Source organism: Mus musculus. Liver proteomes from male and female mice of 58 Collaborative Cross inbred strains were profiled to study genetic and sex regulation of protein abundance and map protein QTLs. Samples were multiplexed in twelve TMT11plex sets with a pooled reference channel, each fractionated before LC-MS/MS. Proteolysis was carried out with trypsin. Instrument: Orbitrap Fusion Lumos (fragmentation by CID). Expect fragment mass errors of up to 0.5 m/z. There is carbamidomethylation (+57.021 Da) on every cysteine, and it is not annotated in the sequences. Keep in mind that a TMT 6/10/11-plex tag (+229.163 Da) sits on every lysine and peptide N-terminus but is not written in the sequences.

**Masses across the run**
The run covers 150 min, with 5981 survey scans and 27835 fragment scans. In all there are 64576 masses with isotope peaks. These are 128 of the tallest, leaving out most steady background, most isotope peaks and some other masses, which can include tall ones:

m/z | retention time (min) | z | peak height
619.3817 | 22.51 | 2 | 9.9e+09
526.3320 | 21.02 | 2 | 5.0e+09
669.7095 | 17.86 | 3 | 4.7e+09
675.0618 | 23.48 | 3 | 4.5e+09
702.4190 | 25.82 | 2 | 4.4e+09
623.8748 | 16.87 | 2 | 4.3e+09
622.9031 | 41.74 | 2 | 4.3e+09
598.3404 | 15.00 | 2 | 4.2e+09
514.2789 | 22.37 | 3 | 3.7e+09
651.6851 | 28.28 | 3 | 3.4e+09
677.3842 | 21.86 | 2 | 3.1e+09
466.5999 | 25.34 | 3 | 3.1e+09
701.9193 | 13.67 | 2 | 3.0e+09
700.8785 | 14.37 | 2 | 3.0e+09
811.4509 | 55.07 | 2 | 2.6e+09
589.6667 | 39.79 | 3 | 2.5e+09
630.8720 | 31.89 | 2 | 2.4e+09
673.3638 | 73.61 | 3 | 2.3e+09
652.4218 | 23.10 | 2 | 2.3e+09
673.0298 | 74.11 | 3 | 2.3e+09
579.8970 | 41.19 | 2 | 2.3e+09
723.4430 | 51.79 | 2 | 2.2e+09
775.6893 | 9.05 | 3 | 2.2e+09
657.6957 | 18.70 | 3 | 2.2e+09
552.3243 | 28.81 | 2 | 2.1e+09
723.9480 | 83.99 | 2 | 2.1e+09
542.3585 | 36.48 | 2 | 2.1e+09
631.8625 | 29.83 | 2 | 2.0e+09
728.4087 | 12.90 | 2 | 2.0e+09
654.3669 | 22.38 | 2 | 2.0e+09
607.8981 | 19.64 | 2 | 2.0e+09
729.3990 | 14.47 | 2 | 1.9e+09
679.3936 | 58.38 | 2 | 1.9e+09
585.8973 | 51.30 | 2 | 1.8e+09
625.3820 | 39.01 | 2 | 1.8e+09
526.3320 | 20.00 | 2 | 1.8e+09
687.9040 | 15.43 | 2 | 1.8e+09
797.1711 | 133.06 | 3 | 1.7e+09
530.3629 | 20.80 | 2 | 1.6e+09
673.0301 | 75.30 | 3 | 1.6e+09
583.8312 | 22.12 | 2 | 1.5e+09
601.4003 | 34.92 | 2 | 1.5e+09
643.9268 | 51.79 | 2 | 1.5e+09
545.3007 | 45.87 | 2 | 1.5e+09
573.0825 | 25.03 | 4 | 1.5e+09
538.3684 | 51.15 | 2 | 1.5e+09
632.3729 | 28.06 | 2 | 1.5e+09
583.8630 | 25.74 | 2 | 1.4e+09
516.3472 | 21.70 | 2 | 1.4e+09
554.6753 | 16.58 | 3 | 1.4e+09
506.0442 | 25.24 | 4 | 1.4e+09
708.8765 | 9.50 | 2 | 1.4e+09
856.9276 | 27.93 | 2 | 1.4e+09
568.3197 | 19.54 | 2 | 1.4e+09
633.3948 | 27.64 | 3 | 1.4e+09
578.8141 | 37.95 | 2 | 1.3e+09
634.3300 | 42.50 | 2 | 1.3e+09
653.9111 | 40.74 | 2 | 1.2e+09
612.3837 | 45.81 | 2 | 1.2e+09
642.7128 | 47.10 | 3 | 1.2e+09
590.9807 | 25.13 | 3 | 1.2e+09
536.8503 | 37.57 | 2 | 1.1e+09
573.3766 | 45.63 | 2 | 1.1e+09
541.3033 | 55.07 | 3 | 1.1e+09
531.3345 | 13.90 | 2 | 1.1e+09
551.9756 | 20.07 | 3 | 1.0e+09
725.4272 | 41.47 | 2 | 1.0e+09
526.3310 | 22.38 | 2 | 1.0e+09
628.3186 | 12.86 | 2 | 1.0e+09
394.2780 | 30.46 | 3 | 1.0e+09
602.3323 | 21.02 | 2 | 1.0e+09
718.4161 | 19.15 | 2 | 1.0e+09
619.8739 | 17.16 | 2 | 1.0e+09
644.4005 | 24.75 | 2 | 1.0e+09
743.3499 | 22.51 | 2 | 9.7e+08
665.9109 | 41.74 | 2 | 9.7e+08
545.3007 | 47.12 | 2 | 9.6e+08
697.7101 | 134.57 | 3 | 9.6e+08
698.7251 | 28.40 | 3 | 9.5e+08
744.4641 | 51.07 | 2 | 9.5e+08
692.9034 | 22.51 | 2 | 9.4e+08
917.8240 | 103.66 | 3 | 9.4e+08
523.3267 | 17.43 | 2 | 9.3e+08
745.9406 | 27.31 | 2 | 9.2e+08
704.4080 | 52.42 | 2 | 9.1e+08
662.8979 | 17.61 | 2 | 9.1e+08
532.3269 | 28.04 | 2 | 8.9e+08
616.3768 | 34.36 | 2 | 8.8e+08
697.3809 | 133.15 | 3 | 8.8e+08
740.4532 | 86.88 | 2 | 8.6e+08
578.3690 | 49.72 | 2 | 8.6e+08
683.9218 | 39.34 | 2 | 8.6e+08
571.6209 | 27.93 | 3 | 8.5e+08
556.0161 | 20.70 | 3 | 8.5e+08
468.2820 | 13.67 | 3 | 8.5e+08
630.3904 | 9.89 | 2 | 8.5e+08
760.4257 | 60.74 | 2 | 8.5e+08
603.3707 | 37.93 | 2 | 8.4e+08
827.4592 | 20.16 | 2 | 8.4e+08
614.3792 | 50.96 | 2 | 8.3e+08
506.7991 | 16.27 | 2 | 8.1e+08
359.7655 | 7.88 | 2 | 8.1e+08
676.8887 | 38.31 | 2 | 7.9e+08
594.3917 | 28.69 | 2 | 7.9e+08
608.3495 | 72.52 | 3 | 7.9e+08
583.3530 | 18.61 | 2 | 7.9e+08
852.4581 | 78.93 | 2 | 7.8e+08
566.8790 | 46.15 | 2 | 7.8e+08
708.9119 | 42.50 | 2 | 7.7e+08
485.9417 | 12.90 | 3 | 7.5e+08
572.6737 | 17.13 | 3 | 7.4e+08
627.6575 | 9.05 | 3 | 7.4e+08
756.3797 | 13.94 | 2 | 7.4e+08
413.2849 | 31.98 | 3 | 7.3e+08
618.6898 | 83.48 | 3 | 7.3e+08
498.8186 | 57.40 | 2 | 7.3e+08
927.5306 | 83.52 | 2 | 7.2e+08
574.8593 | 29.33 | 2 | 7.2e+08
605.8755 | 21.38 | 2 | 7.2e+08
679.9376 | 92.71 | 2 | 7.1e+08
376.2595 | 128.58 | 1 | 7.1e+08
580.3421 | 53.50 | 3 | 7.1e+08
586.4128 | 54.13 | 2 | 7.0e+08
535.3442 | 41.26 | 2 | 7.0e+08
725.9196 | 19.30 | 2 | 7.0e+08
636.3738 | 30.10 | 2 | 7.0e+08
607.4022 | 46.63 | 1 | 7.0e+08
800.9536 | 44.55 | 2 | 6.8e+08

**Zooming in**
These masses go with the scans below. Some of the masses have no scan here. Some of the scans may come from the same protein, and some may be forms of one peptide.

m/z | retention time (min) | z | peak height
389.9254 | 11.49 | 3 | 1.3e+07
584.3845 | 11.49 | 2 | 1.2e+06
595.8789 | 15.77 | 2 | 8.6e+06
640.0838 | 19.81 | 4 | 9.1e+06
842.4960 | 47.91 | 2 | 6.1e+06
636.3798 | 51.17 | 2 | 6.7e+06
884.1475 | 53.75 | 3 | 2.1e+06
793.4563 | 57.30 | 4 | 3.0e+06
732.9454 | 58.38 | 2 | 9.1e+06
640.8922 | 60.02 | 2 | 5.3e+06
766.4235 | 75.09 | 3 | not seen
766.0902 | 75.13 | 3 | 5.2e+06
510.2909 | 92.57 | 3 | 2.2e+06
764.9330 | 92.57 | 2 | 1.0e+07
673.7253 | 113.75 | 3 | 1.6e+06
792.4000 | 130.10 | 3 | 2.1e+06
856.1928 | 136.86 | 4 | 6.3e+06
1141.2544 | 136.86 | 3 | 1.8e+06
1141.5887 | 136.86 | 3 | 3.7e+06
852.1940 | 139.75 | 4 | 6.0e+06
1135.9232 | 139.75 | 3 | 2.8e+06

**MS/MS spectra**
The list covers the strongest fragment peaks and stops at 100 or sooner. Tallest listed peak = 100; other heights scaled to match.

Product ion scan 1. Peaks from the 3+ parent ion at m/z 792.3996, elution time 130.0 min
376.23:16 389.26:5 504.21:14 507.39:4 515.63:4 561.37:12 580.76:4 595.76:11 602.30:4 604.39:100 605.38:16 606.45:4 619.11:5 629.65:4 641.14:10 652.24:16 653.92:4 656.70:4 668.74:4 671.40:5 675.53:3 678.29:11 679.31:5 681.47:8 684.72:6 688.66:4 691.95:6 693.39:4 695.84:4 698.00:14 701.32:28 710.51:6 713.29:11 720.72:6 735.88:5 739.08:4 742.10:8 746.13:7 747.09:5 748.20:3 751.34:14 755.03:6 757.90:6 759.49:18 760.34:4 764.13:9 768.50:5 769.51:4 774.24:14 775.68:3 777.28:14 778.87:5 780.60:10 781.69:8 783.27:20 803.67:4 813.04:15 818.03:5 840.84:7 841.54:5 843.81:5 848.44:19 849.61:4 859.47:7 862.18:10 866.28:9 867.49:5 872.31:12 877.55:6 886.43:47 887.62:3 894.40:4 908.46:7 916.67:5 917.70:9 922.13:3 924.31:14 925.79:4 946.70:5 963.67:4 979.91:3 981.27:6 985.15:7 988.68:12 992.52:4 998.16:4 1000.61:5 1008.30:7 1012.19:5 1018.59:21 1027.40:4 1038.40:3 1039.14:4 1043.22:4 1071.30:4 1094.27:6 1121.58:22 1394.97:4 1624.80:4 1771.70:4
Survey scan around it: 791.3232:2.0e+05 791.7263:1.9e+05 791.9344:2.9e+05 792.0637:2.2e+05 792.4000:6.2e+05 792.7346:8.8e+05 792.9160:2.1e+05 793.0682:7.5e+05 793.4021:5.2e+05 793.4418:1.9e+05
Candidates, best first: {"VDSAVFCLCLDDFPMK": "99%"}
Protein: Carnitine O-palmitoyltransferase 2, mitochondrial (Cpt2, P52825)
Fragment matches: {"604.39": "y3+", "886.43": "b13++", "701.32": "b5+", "1121.58": "b8+", "848.44": "b6+", "376.23": "y1+", "605.38": "y3+ 13C", "813.04": "b12++", "698.00": "b10++", "751.34": "y4+", "561.37": "b8++", "641.14": "b9++", "764.13": "y10++", "1000.61": "b15++", "1624.80": "b12+", "849.61": "b6+ 13C", "1771.70": "b13+", "602.30": "b4+", "507.39": "y2+"}

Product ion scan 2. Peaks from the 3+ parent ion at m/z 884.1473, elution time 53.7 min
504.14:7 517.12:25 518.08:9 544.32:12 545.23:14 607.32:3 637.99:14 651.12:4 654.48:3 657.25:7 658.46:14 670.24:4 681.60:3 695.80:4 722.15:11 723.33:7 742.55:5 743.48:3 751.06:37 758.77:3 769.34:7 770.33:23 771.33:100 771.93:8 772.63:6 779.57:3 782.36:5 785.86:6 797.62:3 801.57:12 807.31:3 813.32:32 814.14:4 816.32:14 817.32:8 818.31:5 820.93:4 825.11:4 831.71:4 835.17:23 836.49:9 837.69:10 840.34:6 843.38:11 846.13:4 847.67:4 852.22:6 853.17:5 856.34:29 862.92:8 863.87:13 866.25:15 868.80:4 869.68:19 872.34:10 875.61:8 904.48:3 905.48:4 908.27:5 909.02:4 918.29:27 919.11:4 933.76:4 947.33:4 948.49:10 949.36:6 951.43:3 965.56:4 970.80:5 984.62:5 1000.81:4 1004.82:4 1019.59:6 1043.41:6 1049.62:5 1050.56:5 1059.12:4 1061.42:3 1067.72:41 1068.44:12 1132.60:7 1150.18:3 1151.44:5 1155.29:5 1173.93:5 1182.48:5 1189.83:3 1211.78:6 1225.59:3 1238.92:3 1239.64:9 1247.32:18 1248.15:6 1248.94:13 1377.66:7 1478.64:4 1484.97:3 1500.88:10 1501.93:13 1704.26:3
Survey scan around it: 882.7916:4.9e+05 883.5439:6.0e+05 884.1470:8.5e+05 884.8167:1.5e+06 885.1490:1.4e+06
Candidates, best first: {"NCFALLTTPETKPSDTQIR": "99%"}
Protein: Vacuolar protein sorting 13D (Vps13d, B1ART2)
Fragment matches: {"1067.72": "b15++", "751.06": "y11++", "918.29": "b12++", "517.12": "y4+", "835.17": "b5+", "1247.32": "b9+", "637.99": "y9++", "816.32": "y7+", "801.57": "y12++", "722.15": "b4+", "843.38": "y13-NH3++ or y13-H2O++", "1500.88": "y11+", "948.49": "b6+", "518.08": "y4+ 13C", "817.32": "y7+ 13C", "723.33": "b4+ 13C", "504.14": "b2+", "1248.15": "b9+ 13C", "949.36": "b6+ 13C", "651.12": "b3+"}

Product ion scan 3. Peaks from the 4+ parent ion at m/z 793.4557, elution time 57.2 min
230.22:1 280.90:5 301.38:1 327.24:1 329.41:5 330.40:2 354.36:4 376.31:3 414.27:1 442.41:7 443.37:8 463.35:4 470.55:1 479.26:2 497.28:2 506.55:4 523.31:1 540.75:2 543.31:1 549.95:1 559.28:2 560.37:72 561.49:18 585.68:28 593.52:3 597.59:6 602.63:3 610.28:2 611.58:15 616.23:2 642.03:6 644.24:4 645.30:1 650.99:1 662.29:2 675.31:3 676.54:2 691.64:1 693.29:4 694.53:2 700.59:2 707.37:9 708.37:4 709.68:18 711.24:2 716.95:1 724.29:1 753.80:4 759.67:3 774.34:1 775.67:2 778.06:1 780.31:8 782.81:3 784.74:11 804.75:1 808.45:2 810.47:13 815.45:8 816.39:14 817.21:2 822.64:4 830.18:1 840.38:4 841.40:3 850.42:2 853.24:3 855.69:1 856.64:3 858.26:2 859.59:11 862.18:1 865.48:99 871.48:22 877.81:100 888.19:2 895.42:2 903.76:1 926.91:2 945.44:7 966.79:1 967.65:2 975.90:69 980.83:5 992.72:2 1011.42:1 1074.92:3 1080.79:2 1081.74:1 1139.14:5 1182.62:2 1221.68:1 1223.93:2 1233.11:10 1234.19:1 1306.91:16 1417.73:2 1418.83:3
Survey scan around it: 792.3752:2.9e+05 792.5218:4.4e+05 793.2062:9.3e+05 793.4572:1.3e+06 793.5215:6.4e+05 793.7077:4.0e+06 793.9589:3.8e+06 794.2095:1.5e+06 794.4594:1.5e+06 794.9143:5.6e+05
Candidates, best first: {"AEGVTQPVSLANKPVPTQSTFPSK": "99%"}
Protein: YLP motif-containing protein 1 (Ylpm1, D3YWX2)
Fragment matches: {"877.81": "b13++", "560.37": "y3+", "975.90": "b15++", "561.49": "y3+ 13C", "709.68": "y11++", "611.58": "y9++", "1233.11": "b20++", "707.37": "y4+", "780.31": "y18-H2O+++", "815.45": "b6+", "280.90": "y3++", "980.83": "y14++", "708.37": "y4+ 13C", "463.35": "y2+", "354.36": "y4++", "1074.92": "b17++", "376.31": "y1+", "1417.73": "y11+"}

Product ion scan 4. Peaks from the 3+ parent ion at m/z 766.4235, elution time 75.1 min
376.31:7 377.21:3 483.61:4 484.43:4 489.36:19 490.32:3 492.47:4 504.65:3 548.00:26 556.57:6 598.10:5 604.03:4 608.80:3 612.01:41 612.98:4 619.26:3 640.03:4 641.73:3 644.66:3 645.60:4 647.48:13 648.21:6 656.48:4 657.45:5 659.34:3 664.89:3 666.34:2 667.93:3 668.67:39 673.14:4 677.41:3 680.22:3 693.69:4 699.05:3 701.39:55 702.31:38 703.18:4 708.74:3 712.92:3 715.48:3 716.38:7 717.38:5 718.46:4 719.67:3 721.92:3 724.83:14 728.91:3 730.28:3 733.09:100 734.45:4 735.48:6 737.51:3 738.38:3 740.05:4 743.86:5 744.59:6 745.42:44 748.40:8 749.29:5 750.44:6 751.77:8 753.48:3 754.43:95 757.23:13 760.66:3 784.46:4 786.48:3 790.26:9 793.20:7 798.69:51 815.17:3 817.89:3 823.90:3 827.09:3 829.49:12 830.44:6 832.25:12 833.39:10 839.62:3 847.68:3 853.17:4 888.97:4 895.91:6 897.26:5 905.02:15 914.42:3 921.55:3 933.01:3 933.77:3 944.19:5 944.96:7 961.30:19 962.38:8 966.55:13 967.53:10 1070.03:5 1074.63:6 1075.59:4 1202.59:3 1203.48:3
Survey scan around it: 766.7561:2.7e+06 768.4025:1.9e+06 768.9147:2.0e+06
Candidates, best first: {"LMNQIHQQLEMPDLK at M+1": "90%"}
Protein: ATP-dependent RNA helicase DHX58 (Dhx58, Q99J87)
Fragment matches: {"733.09": "b10++", "701.39": "y4+", "798.69": "b11++", "612.01": "b8++", "668.67": "b9++", "548.00": "b7++", "961.30": "b14++", "489.36": "y2+", "966.55": "b6+", "829.49": "b5+", "716.38": "b4+", "376.31": "y1+", "830.44": "b5+ 13C", "1074.63": "y7+", "1075.59": "y7+ 13C", "1202.59": "y8+", "490.32": "y2+ 13C"}

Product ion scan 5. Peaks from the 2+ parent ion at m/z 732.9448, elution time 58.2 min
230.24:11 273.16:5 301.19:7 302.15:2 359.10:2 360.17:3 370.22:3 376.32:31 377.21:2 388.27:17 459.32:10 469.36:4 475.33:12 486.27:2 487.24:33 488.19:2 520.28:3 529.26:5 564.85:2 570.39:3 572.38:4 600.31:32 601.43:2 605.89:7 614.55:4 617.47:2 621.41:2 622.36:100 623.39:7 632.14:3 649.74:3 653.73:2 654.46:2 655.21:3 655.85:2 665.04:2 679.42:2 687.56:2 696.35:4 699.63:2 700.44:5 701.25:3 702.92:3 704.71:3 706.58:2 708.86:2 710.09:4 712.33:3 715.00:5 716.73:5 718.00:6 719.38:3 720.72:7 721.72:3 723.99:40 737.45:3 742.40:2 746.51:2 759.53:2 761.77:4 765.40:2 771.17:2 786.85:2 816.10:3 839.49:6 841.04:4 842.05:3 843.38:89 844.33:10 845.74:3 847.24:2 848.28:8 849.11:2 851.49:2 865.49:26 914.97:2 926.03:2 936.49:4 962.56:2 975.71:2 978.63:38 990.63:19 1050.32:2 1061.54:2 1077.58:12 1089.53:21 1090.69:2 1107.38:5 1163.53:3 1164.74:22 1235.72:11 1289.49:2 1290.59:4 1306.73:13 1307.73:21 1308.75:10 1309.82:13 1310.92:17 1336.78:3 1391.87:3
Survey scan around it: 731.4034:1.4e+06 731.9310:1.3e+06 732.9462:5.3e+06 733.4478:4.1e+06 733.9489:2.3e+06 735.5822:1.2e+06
Candidates, best first: {"ASVIQDFVK": "99%"}
Protein: CGG triplet repeat-binding protein 1 (Cggbp1, Q8BHG9)
Fragment matches: {"622.36": "y3+", "843.38": "b6+", "723.99": "prec-H2O++", "978.63": "y6+", "487.24": "b3+", "600.31": "b4+", "376.32": "y1+", "865.49": "y5+", "1164.74": "y8+", "1089.53": "b8+", "990.63": "b7+", "388.27": "b2+", "475.33": "y2+", "1077.58": "y7+", "459.32": "a3+", "844.33": "b6+ 13C", "301.19": "b1+", "623.39": "y3+ 13C", "273.16": "a1+", "700.44": "a5+", "469.36": "b3-H2O+", "719.38": "y4-H2O+", "370.22": "b2-H2O+", "737.45": "y4+", "488.19": "b3+ 13C", "601.43": "b4+ 13C", "1090.69": "b8+ 13C", "377.21": "y1+ 13C"}

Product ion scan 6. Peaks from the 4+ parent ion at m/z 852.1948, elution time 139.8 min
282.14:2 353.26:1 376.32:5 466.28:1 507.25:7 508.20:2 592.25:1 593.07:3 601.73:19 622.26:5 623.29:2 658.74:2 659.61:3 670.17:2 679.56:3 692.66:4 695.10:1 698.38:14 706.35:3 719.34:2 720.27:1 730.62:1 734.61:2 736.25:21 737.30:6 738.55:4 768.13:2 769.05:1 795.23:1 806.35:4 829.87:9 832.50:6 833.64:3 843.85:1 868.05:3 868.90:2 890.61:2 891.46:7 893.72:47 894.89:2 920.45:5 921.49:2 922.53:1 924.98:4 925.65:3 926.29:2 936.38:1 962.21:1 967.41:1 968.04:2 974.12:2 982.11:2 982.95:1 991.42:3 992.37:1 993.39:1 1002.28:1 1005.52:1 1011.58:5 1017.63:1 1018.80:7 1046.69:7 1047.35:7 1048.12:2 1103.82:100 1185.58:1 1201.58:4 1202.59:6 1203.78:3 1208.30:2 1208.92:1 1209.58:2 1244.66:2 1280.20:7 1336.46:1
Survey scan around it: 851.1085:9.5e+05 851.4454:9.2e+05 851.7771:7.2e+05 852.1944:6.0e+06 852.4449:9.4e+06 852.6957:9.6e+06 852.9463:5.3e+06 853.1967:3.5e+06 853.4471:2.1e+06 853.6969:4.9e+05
Candidates, best first: {"DYLMSTHFWGPVANWGLPIAAINDMK": "99%"}
Protein: Mitochondrial pyruvate carrier 1 (Mpc1, P63030)
Fragment matches: {"736.25": "y4+", "601.73": "y9++", "507.25": "y2+", "737.30": "y4+ 13C", "920.45": "y6+", "622.26": "y3+", "376.32": "y1+", "1201.58": "y9+", "924.98": "b14++", "868.05": "b13++", "991.42": "y7+", "623.29": "y3+ 13C", "992.37": "y7+ 13C"}

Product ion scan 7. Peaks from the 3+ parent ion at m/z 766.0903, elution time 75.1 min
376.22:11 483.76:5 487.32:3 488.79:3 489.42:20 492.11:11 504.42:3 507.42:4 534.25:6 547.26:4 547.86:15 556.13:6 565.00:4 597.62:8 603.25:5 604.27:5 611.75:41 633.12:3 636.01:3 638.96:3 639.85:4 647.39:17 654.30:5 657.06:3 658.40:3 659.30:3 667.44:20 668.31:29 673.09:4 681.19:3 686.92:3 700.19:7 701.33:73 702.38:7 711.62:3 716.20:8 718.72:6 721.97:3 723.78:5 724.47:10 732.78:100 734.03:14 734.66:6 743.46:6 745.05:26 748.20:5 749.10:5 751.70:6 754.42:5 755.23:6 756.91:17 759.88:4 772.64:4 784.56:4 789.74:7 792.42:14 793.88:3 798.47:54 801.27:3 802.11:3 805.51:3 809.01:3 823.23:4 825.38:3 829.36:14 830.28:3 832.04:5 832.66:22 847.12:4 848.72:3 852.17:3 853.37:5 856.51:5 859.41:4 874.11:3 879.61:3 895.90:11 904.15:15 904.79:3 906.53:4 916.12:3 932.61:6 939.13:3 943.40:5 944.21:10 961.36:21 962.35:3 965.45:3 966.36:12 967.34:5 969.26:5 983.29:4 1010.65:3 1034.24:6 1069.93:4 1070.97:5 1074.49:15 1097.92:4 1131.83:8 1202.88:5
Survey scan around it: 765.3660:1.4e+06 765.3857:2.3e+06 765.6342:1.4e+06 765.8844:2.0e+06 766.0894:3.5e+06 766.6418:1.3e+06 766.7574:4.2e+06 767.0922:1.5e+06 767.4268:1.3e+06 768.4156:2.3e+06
Candidates, best first: {"LMNQIHQQLEMPDLK": "99%"}
Protein: ATP-dependent RNA helicase DHX58 (Dhx58, Q99J87)
Fragment matches: {"732.78": "b10++", "701.33": "y4+", "798.47": "b11++", "611.75": "b8++", "668.31": "b9++", "961.36": "y6+", "489.42": "y2+", "547.86": "b7++", "1074.49": "y7+", "829.36": "b5+", "966.36": "b6+", "376.22": "y1+", "895.90": "b13-NH3++ or b13-H2O++", "716.20": "b4+", "702.38": "y4+ 13C", "604.27": "y3+", "967.34": "b6+ 13C", "962.35": "y6+ 13C", "830.28": "b5+ 13C"}

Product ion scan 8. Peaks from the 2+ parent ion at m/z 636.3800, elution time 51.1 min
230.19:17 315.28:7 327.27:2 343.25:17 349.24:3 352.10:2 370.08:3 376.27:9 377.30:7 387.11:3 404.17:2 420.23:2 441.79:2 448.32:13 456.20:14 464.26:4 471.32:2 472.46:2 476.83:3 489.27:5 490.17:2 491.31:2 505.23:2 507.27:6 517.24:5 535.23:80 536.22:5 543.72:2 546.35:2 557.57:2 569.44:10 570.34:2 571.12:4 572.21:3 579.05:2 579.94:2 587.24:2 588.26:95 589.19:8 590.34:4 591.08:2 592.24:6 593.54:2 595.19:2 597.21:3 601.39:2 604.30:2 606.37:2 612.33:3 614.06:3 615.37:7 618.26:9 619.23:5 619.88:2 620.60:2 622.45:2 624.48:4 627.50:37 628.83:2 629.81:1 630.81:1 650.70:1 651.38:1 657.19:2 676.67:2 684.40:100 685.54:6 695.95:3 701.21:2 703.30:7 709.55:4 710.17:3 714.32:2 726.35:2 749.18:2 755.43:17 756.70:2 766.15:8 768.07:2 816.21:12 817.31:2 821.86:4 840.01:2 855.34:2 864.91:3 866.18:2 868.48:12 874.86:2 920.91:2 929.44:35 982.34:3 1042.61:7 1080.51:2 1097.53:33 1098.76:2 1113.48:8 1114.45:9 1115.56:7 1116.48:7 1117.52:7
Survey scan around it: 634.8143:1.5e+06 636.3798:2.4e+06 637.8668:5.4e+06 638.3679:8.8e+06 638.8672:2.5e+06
Candidates, best first: {"IILDAINDR": "99%"}
Protein: YLP motif-containing protein 1 (Ylpm1, D3YWX2)
Fragment matches: {"684.40": "b4+", "588.26": "y5+", "627.50": "prec-H2O++", "929.44": "y8+", "1097.53": "b8+", "755.43": "b5+", "343.25": "b1+", "456.20": "b2+", "868.48": "b6+", "816.21": "y7+", "569.44": "b3+", "589.19": "y5+ 13C", "703.30": "y6+", "315.28": "a1+", "685.54": "b4+ 13C", "517.24": "y4+", "387.11": "y3-NH3+", "817.31": "y7+ 13C"}

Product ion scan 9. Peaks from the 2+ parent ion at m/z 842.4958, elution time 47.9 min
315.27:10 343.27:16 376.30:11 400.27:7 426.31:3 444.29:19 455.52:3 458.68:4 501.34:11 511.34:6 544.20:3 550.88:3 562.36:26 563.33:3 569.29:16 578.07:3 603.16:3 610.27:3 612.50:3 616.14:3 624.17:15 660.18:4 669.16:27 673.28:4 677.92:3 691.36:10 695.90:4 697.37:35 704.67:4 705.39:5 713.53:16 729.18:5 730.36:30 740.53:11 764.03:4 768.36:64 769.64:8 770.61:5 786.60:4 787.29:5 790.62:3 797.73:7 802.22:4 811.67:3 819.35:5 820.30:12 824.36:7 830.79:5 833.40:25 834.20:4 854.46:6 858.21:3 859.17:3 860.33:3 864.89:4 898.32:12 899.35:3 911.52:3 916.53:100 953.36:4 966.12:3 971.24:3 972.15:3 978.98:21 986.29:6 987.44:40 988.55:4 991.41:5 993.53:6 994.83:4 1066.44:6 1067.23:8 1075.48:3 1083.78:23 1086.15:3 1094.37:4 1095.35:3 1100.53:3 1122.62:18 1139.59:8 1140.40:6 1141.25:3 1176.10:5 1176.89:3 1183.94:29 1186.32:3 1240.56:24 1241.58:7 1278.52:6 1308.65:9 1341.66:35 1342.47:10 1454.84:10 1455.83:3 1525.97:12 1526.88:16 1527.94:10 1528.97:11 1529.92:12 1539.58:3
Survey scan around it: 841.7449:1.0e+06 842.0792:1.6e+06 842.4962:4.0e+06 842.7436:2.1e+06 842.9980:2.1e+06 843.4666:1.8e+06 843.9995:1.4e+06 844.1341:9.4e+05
Candidates, best first: {"LTGPVAPQEWK": "99%"}
Protein: Transferrin receptor protein 2 (Tfr2, Q9JKX3)
Fragment matches: {"916.53": "y5+", "768.36": "b6+", "987.44": "y6+", "1341.66": "y10+", "697.37": "b5+", "562.36": "y2+", "833.40": "prec-H2O++", "1240.56": "y9+", "444.29": "b2+", "1122.62": "b9+", "343.27": "b1+", "376.30": "y1+", "501.34": "b3+", "1342.47": "y10+ 13C", "691.36": "y3+", "315.27": "a1+", "1308.65": "b10+", "1241.58": "y9+ 13C", "993.53": "b8+", "819.35": "y4+", "673.28": "y3-H2O+", "988.55": "y6+ 13C", "563.33": "y2+ 13C", "426.31": "b2-H2O+"}

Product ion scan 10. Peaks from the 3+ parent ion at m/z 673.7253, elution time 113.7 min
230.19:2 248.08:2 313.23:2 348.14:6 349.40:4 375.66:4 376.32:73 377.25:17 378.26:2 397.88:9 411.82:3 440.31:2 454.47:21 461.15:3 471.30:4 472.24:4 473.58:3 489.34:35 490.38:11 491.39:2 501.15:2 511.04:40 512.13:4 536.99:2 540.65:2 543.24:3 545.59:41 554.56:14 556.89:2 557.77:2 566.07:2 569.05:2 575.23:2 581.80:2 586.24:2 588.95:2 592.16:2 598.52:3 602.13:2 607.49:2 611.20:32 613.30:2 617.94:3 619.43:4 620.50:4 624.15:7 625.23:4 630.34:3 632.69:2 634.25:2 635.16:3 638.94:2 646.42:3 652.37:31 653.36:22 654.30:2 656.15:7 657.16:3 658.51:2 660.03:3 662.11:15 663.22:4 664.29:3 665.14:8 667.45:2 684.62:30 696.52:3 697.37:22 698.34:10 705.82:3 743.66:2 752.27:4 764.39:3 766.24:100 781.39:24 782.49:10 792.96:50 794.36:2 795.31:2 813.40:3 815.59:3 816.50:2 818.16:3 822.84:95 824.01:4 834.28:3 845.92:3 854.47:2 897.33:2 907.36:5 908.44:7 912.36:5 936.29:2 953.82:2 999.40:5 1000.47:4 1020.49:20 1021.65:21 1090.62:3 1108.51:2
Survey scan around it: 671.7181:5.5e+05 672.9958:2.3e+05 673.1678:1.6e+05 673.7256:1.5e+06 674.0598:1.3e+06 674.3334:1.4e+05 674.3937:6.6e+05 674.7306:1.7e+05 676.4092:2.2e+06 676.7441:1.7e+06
Candidates, best first: {"ELPQPLLSMEYLK": "99%"}
Protein: Rho GTPase-activating protein 18 (Arhgap18, Q8K0Q5)
Fragment matches: {"766.24": "b11++", "822.84": "b12++", "376.32": "y1+", "545.59": "b8-H2O++", "511.04": "b7++", "489.34": "y2+", "652.37": "y3+", "684.62": "b10++", "781.39": "y4+", "697.37": "b4+", "454.47": "b6++", "1020.49": "b7+", "377.25": "y1+ 13C", "662.11": "y9++", "554.56": "b8++", "490.38": "y2+ 13C", "782.49": "y4+ 13C", "698.34": "b4+ 13C", "397.88": "b5++", "471.30": "y2-H2O+", "764.39": "y4-NH3+", "613.30": "y8++"}

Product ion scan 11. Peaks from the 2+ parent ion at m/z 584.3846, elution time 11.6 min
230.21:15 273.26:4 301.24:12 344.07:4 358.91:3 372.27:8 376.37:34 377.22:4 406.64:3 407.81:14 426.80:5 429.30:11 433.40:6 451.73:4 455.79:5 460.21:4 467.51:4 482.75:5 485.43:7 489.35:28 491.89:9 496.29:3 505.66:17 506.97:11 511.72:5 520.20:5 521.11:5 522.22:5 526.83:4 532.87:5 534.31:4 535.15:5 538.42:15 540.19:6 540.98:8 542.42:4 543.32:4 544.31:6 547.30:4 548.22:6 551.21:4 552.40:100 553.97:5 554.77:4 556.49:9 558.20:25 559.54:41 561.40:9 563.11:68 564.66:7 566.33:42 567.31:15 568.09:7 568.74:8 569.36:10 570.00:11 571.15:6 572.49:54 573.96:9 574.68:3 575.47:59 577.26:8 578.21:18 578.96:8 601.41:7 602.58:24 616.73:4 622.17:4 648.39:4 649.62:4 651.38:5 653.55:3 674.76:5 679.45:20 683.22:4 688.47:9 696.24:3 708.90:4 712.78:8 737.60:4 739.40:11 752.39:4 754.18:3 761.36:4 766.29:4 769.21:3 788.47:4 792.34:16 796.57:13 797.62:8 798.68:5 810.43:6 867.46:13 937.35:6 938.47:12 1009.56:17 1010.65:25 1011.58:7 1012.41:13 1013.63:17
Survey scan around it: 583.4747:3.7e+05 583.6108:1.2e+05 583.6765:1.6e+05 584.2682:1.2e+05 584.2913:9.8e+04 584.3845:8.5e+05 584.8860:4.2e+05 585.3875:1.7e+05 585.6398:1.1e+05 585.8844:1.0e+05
Candidates, best first: {"AAGHLLK": "99%"}
Protein: Methyltransferase-like 26 (Mettl26, Q9DCS2)
Fragment matches: {"575.47": "prec-H2O++", "566.33": "b4+", "376.37": "y1+", "489.35": "y2+", "602.58": "y3+", "679.45": "b5+", "792.34": "b6+", "567.31": "b4+ 13C", "796.57": "y5+", "867.46": "y6+", "301.24": "b1+", "429.30": "b3+", "739.40": "y4+", "372.27": "b2+", "797.62": "y5+ 13C", "273.26": "a1+", "377.22": "y1+ 13C"}

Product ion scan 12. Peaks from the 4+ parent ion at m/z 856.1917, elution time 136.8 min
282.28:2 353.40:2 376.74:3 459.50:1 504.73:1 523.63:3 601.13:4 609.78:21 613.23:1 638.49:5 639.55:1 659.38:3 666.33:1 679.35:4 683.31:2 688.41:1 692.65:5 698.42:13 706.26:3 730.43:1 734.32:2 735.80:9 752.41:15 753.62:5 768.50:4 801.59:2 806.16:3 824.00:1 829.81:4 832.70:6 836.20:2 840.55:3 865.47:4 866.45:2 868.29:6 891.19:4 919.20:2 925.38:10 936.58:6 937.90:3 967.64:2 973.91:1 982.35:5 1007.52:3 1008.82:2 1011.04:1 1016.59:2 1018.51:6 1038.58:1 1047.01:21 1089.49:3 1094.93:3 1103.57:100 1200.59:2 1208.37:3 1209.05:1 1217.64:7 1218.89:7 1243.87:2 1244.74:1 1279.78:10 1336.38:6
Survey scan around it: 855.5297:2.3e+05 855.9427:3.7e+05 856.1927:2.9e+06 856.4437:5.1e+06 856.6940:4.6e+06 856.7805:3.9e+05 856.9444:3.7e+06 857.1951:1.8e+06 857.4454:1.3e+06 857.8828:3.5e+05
Against scan 6, this peptide measures about 15.99 Da heavier. Recurring here: that scan's b14++. Shifted by that mass, divided by the ion's charge: that scan's y3+ to 638.49, y6+ to 936.58, y7+ to 1007.52, y9+ to 1217.64, y9++ to 609.78.
Candidates, best first: {"DYLMSTHFWGPVANWGLPIAAINDM(ox)K": "99%"}
Protein: Mitochondrial pyruvate carrier 1 (Mpc1, P63030)
Fragment matches: {"609.78": "y9++", "752.41": "y4+ or b4+", "925.38": "b14++", "1217.64": "y9+", "936.58": "y6+", "638.49": "y3+", "865.47": "y5+", "1007.52": "y7+", "1208.37": "b19++", "866.45": "y5+ 13C", "639.55": "y3+ 13C"}

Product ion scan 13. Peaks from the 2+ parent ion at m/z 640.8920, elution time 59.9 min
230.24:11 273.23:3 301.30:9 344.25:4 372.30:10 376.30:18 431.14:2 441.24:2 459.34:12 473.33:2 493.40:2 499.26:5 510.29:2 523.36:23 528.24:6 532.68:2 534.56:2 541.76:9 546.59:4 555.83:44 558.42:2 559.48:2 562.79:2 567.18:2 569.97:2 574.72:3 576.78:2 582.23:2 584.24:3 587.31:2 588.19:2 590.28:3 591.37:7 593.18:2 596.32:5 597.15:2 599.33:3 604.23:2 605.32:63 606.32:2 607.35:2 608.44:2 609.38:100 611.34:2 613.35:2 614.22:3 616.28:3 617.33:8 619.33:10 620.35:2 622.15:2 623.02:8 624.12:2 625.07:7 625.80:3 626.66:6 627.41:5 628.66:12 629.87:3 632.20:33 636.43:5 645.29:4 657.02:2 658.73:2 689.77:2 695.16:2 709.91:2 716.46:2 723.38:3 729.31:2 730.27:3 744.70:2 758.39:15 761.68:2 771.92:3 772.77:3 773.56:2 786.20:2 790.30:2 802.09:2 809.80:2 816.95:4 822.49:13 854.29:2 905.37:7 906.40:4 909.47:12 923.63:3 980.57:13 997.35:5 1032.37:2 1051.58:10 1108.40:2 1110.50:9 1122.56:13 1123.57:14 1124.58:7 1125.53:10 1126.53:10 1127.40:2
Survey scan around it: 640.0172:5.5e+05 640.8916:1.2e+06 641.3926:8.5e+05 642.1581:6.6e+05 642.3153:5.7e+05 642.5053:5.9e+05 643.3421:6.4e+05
Candidates, best first: {"AASWLFK": "99%"}
Protein: Vacuolar protein sorting 13D (Vps13d, B1ART2)
Fragment matches: {"632.20": "prec-H2O++", "523.36": "y2+", "376.30": "y1+", "758.39": "b5+", "980.57": "y6+", "822.49": "y4+", "459.34": "b3+", "909.47": "y5+", "372.30": "b2+", "619.33": "y3-NH3+", "301.30": "b1+", "617.33": "a4+", "636.43": "y3+", "627.41": "b4-H2O+", "344.25": "a2+", "645.29": "b4+", "273.23": "a1+", "441.24": "b3-H2O+", "620.35": "y3-NH3+ 13C"}

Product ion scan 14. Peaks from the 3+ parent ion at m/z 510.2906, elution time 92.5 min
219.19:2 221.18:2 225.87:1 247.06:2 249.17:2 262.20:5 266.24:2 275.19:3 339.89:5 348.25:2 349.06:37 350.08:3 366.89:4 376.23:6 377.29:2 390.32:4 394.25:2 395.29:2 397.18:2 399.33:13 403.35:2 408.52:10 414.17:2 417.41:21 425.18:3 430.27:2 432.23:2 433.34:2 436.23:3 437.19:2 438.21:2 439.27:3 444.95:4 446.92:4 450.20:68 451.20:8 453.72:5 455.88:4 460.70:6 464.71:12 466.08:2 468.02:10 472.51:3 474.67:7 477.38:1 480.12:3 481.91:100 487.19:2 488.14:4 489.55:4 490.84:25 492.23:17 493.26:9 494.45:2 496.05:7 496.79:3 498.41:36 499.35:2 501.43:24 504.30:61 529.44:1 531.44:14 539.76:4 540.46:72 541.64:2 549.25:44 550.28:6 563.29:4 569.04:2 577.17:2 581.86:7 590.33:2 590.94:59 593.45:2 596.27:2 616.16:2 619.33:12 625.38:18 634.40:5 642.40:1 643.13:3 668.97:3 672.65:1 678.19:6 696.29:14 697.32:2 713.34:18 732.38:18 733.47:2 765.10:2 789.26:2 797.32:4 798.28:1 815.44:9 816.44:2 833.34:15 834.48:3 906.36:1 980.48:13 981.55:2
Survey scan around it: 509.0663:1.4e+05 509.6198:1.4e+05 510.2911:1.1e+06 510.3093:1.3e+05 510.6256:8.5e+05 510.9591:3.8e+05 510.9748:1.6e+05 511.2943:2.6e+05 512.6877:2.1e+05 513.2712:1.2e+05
Candidates, best first: {"ELFLTFVTSSR": "99%"}
Protein: Aldehyde oxidase 1 (Aox1, O54754)
Fragment matches: {"481.91": "b6-H2O++", "540.46": "b7++", "450.20": "y4+", "504.30": "prec-H2O+++", "590.94": "b8++", "549.25": "y5+", "349.06": "y3+", "490.84": "b6++", "417.41": "b5++", "625.38": "b9-H2O++", "732.38": "b4+", "833.34": "b5+", "696.29": "y6+", "531.44": "b7-H2O++", "399.33": "y7++", "980.48": "b6+", "619.33": "b3+", "815.44": "b5-H2O+", "451.20": "y4+ 13C", "550.28": "y5+ 13C", "262.20": "y2+", "797.32": "y7+", "455.88": "y8++", "350.08": "y3+ 13C", "834.48": "b5+ 13C", "275.19": "y5++", "981.55": "b6+ 13C", "697.32": "y6+ 13C", "733.47": "b4+ 13C", "816.44": "b5-H2O+ 13C", "798.28": "y7+ 13C"}

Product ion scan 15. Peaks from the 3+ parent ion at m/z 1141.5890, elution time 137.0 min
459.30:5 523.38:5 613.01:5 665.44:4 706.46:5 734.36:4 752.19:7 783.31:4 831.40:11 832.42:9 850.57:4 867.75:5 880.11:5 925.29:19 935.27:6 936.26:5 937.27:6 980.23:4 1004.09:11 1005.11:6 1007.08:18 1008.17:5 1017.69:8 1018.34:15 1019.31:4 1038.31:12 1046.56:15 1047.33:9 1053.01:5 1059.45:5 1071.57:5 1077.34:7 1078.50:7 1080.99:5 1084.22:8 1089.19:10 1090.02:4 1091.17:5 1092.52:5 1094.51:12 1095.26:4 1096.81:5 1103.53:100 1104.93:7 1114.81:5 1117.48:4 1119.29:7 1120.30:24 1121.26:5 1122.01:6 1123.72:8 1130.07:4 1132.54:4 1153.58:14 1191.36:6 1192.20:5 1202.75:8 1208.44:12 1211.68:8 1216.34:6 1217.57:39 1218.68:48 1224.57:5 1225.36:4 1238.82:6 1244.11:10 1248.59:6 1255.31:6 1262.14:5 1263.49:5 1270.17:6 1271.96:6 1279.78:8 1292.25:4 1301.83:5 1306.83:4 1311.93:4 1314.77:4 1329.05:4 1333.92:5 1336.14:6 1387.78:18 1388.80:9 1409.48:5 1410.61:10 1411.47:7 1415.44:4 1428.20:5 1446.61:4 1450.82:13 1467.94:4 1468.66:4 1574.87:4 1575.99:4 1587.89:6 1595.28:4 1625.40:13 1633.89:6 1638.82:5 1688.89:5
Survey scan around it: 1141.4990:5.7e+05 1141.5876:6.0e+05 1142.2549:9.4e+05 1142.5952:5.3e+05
Relative to scan 12, the neutral mass is about 1.01 Da heavier. Shared peaks include that scan's b14++, b19++ and y9+.
Candidates, best first: {"DYLMSTHFWGPVAN(deam)WGLPIAAINDM(ox)K": "55%", "DYLMSTHFWGPVANWGLPIAAINDM(ox)K at M+1": "30%"}
Protein: Mitochondrial pyruvate carrier 1 (Mpc1, P63030)
Fragment matches, taking the likeliest candidate: {"1103.53": "b17++", "1217.57": "y9+", "1120.30": "y8+", "925.29": "b14++", "1007.08": "y17++", "1387.78": "y11+", "1018.34": "b15++", "1450.82": "b24++", "1038.31": "b16-H2O++ or b16-NH3++", "1208.44": "b19++", "1094.51": "b17-H2O++", "1244.11": "b20++", "1410.61": "b9+", "1388.80": "y11+ 13C", "1279.78": "b21++", "1077.34": "b7+", "1411.47": "b9+ 13C", "1224.57": "b8+", "1059.45": "b7-H2O+", "1121.26": "y8+ 13C", "1688.89": "y13+"}

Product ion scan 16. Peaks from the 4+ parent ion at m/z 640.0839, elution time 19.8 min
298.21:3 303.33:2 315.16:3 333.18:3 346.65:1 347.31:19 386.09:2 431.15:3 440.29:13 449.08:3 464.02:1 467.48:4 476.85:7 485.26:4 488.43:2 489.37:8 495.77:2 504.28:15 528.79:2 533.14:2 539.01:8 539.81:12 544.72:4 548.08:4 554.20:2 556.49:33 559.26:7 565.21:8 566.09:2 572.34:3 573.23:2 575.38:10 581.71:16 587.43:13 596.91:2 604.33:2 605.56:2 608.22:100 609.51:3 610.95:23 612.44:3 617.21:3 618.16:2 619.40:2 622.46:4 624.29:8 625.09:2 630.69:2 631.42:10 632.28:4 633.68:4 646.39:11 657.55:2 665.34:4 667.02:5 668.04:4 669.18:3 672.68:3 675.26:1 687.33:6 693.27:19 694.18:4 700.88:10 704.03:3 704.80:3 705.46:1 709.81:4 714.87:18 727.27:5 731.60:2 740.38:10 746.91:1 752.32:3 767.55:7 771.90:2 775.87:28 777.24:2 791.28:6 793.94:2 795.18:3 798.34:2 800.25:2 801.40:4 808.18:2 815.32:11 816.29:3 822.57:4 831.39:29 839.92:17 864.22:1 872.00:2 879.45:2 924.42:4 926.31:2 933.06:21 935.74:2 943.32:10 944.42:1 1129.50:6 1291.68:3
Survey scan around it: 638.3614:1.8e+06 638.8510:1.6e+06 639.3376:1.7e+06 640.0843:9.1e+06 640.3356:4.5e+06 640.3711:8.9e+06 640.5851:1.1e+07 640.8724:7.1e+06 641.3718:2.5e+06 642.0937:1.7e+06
Candidates, best first: {"AIAAHWQAAAAHWQQQQQQR": "99%"}
Protein: YLP motif-containing protein 1 (Ylpm1, D3YWX2)
Fragment matches: {"556.49": "b4+", "775.87": "y13++", "610.95": "b10++", "933.06": "y15++", "693.27": "b5+", "347.31": "b5++", "714.87": "b12++", "839.92": "y14++", "581.71": "b14+++", "504.28": "b7++", "440.29": "b6++", "539.81": "b8++", "815.32": "y6+", "646.39": "b11++", "943.32": "y7+", "575.38": "b9++", "740.38": "y12++", "539.01": "b13+++", "565.21": "y8++", "559.26": "y4+", "1129.50": "y8+", "687.33": "y5+", "485.26": "b3+", "694.18": "b5+ 13C", "816.29": "y6+ 13C", "1291.68": "b11+", "704.80": "y11++", "431.15": "y3+", "879.45": "b6+", "872.00": "b14++", "944.42": "y7+ 13C"}

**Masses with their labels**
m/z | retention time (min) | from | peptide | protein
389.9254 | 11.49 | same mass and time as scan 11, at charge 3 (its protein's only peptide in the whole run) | AAGHLLK | Mettl26 (rests on one peptide)
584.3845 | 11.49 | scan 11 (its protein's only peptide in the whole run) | AAGHLLK | Mettl26 (rests on one peptide)
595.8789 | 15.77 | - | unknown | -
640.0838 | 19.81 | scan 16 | AIAAHWQAAAAHWQQQQQQR | Ylpm1
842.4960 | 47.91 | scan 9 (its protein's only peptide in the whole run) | LTGPVAPQEWK | Tfr2 (rests on one peptide)
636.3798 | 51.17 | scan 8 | IILDAINDR | Ylpm1
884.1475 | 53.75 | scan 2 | NCFALLTTPETKPSDTQIR | Vps13d
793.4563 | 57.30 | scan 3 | AEGVTQPVSLANKPVPTQSTFPSK | Ylpm1
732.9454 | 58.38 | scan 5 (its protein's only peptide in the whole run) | ASVIQDFVK | Cggbp1 (rests on one peptide)
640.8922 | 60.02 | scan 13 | AASWLFK | Vps13d
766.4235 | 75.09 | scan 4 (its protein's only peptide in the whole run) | LMNQIHQQLEMPDLK at M+1 | Dhx58 (rests on one peptide)
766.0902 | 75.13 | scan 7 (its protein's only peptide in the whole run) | LMNQIHQQLEMPDLK | Dhx58 (rests on one peptide)
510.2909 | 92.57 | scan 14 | ELFLTFVTSSR | Aox1
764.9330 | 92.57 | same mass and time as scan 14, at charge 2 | ELFLTFVTSSR | Aox1
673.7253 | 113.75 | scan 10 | ELPQPLLSMEYLK | Arhgap18
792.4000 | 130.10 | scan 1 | VDSAVFCLCLDDFPMK | Cpt2
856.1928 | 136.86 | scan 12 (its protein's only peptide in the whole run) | DYLMSTHFWGPVANWGLPIAAINDM(ox)K | Mpc1 (rests on one peptide)
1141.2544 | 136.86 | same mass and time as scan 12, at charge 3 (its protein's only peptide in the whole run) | DYLMSTHFWGPVANWGLPIAAINDM(ox)K | Mpc1 (rests on one peptide)
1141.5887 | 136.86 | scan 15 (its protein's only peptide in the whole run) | DYLMSTHFWGPVAN(deam)WGLPIAAINDM(ox)K (uncertain) | Mpc1 (rests on one peptide)
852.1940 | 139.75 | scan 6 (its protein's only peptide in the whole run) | DYLMSTHFWGPVANWGLPIAAINDMK | Mpc1 (rests on one peptide)
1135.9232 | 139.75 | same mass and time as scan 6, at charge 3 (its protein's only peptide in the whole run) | DYLMSTHFWGPVANWGLPIAAINDMK | Mpc1 (rests on one peptide)

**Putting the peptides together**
- Scans 2 and 13: 2 peptides of Vacuolar protein sorting 13D (Vps13d, B1ART2). These scans cover residues 897-915 and 2669-2675 of its 4390 residues.
- Scans 3, 8 and 16: 3 peptides of YLP motif-containing protein 1 (Ylpm1, D3YWX2). These scans cover residues 389-408, 937-960 and 1922-1930 of its 2139 residues.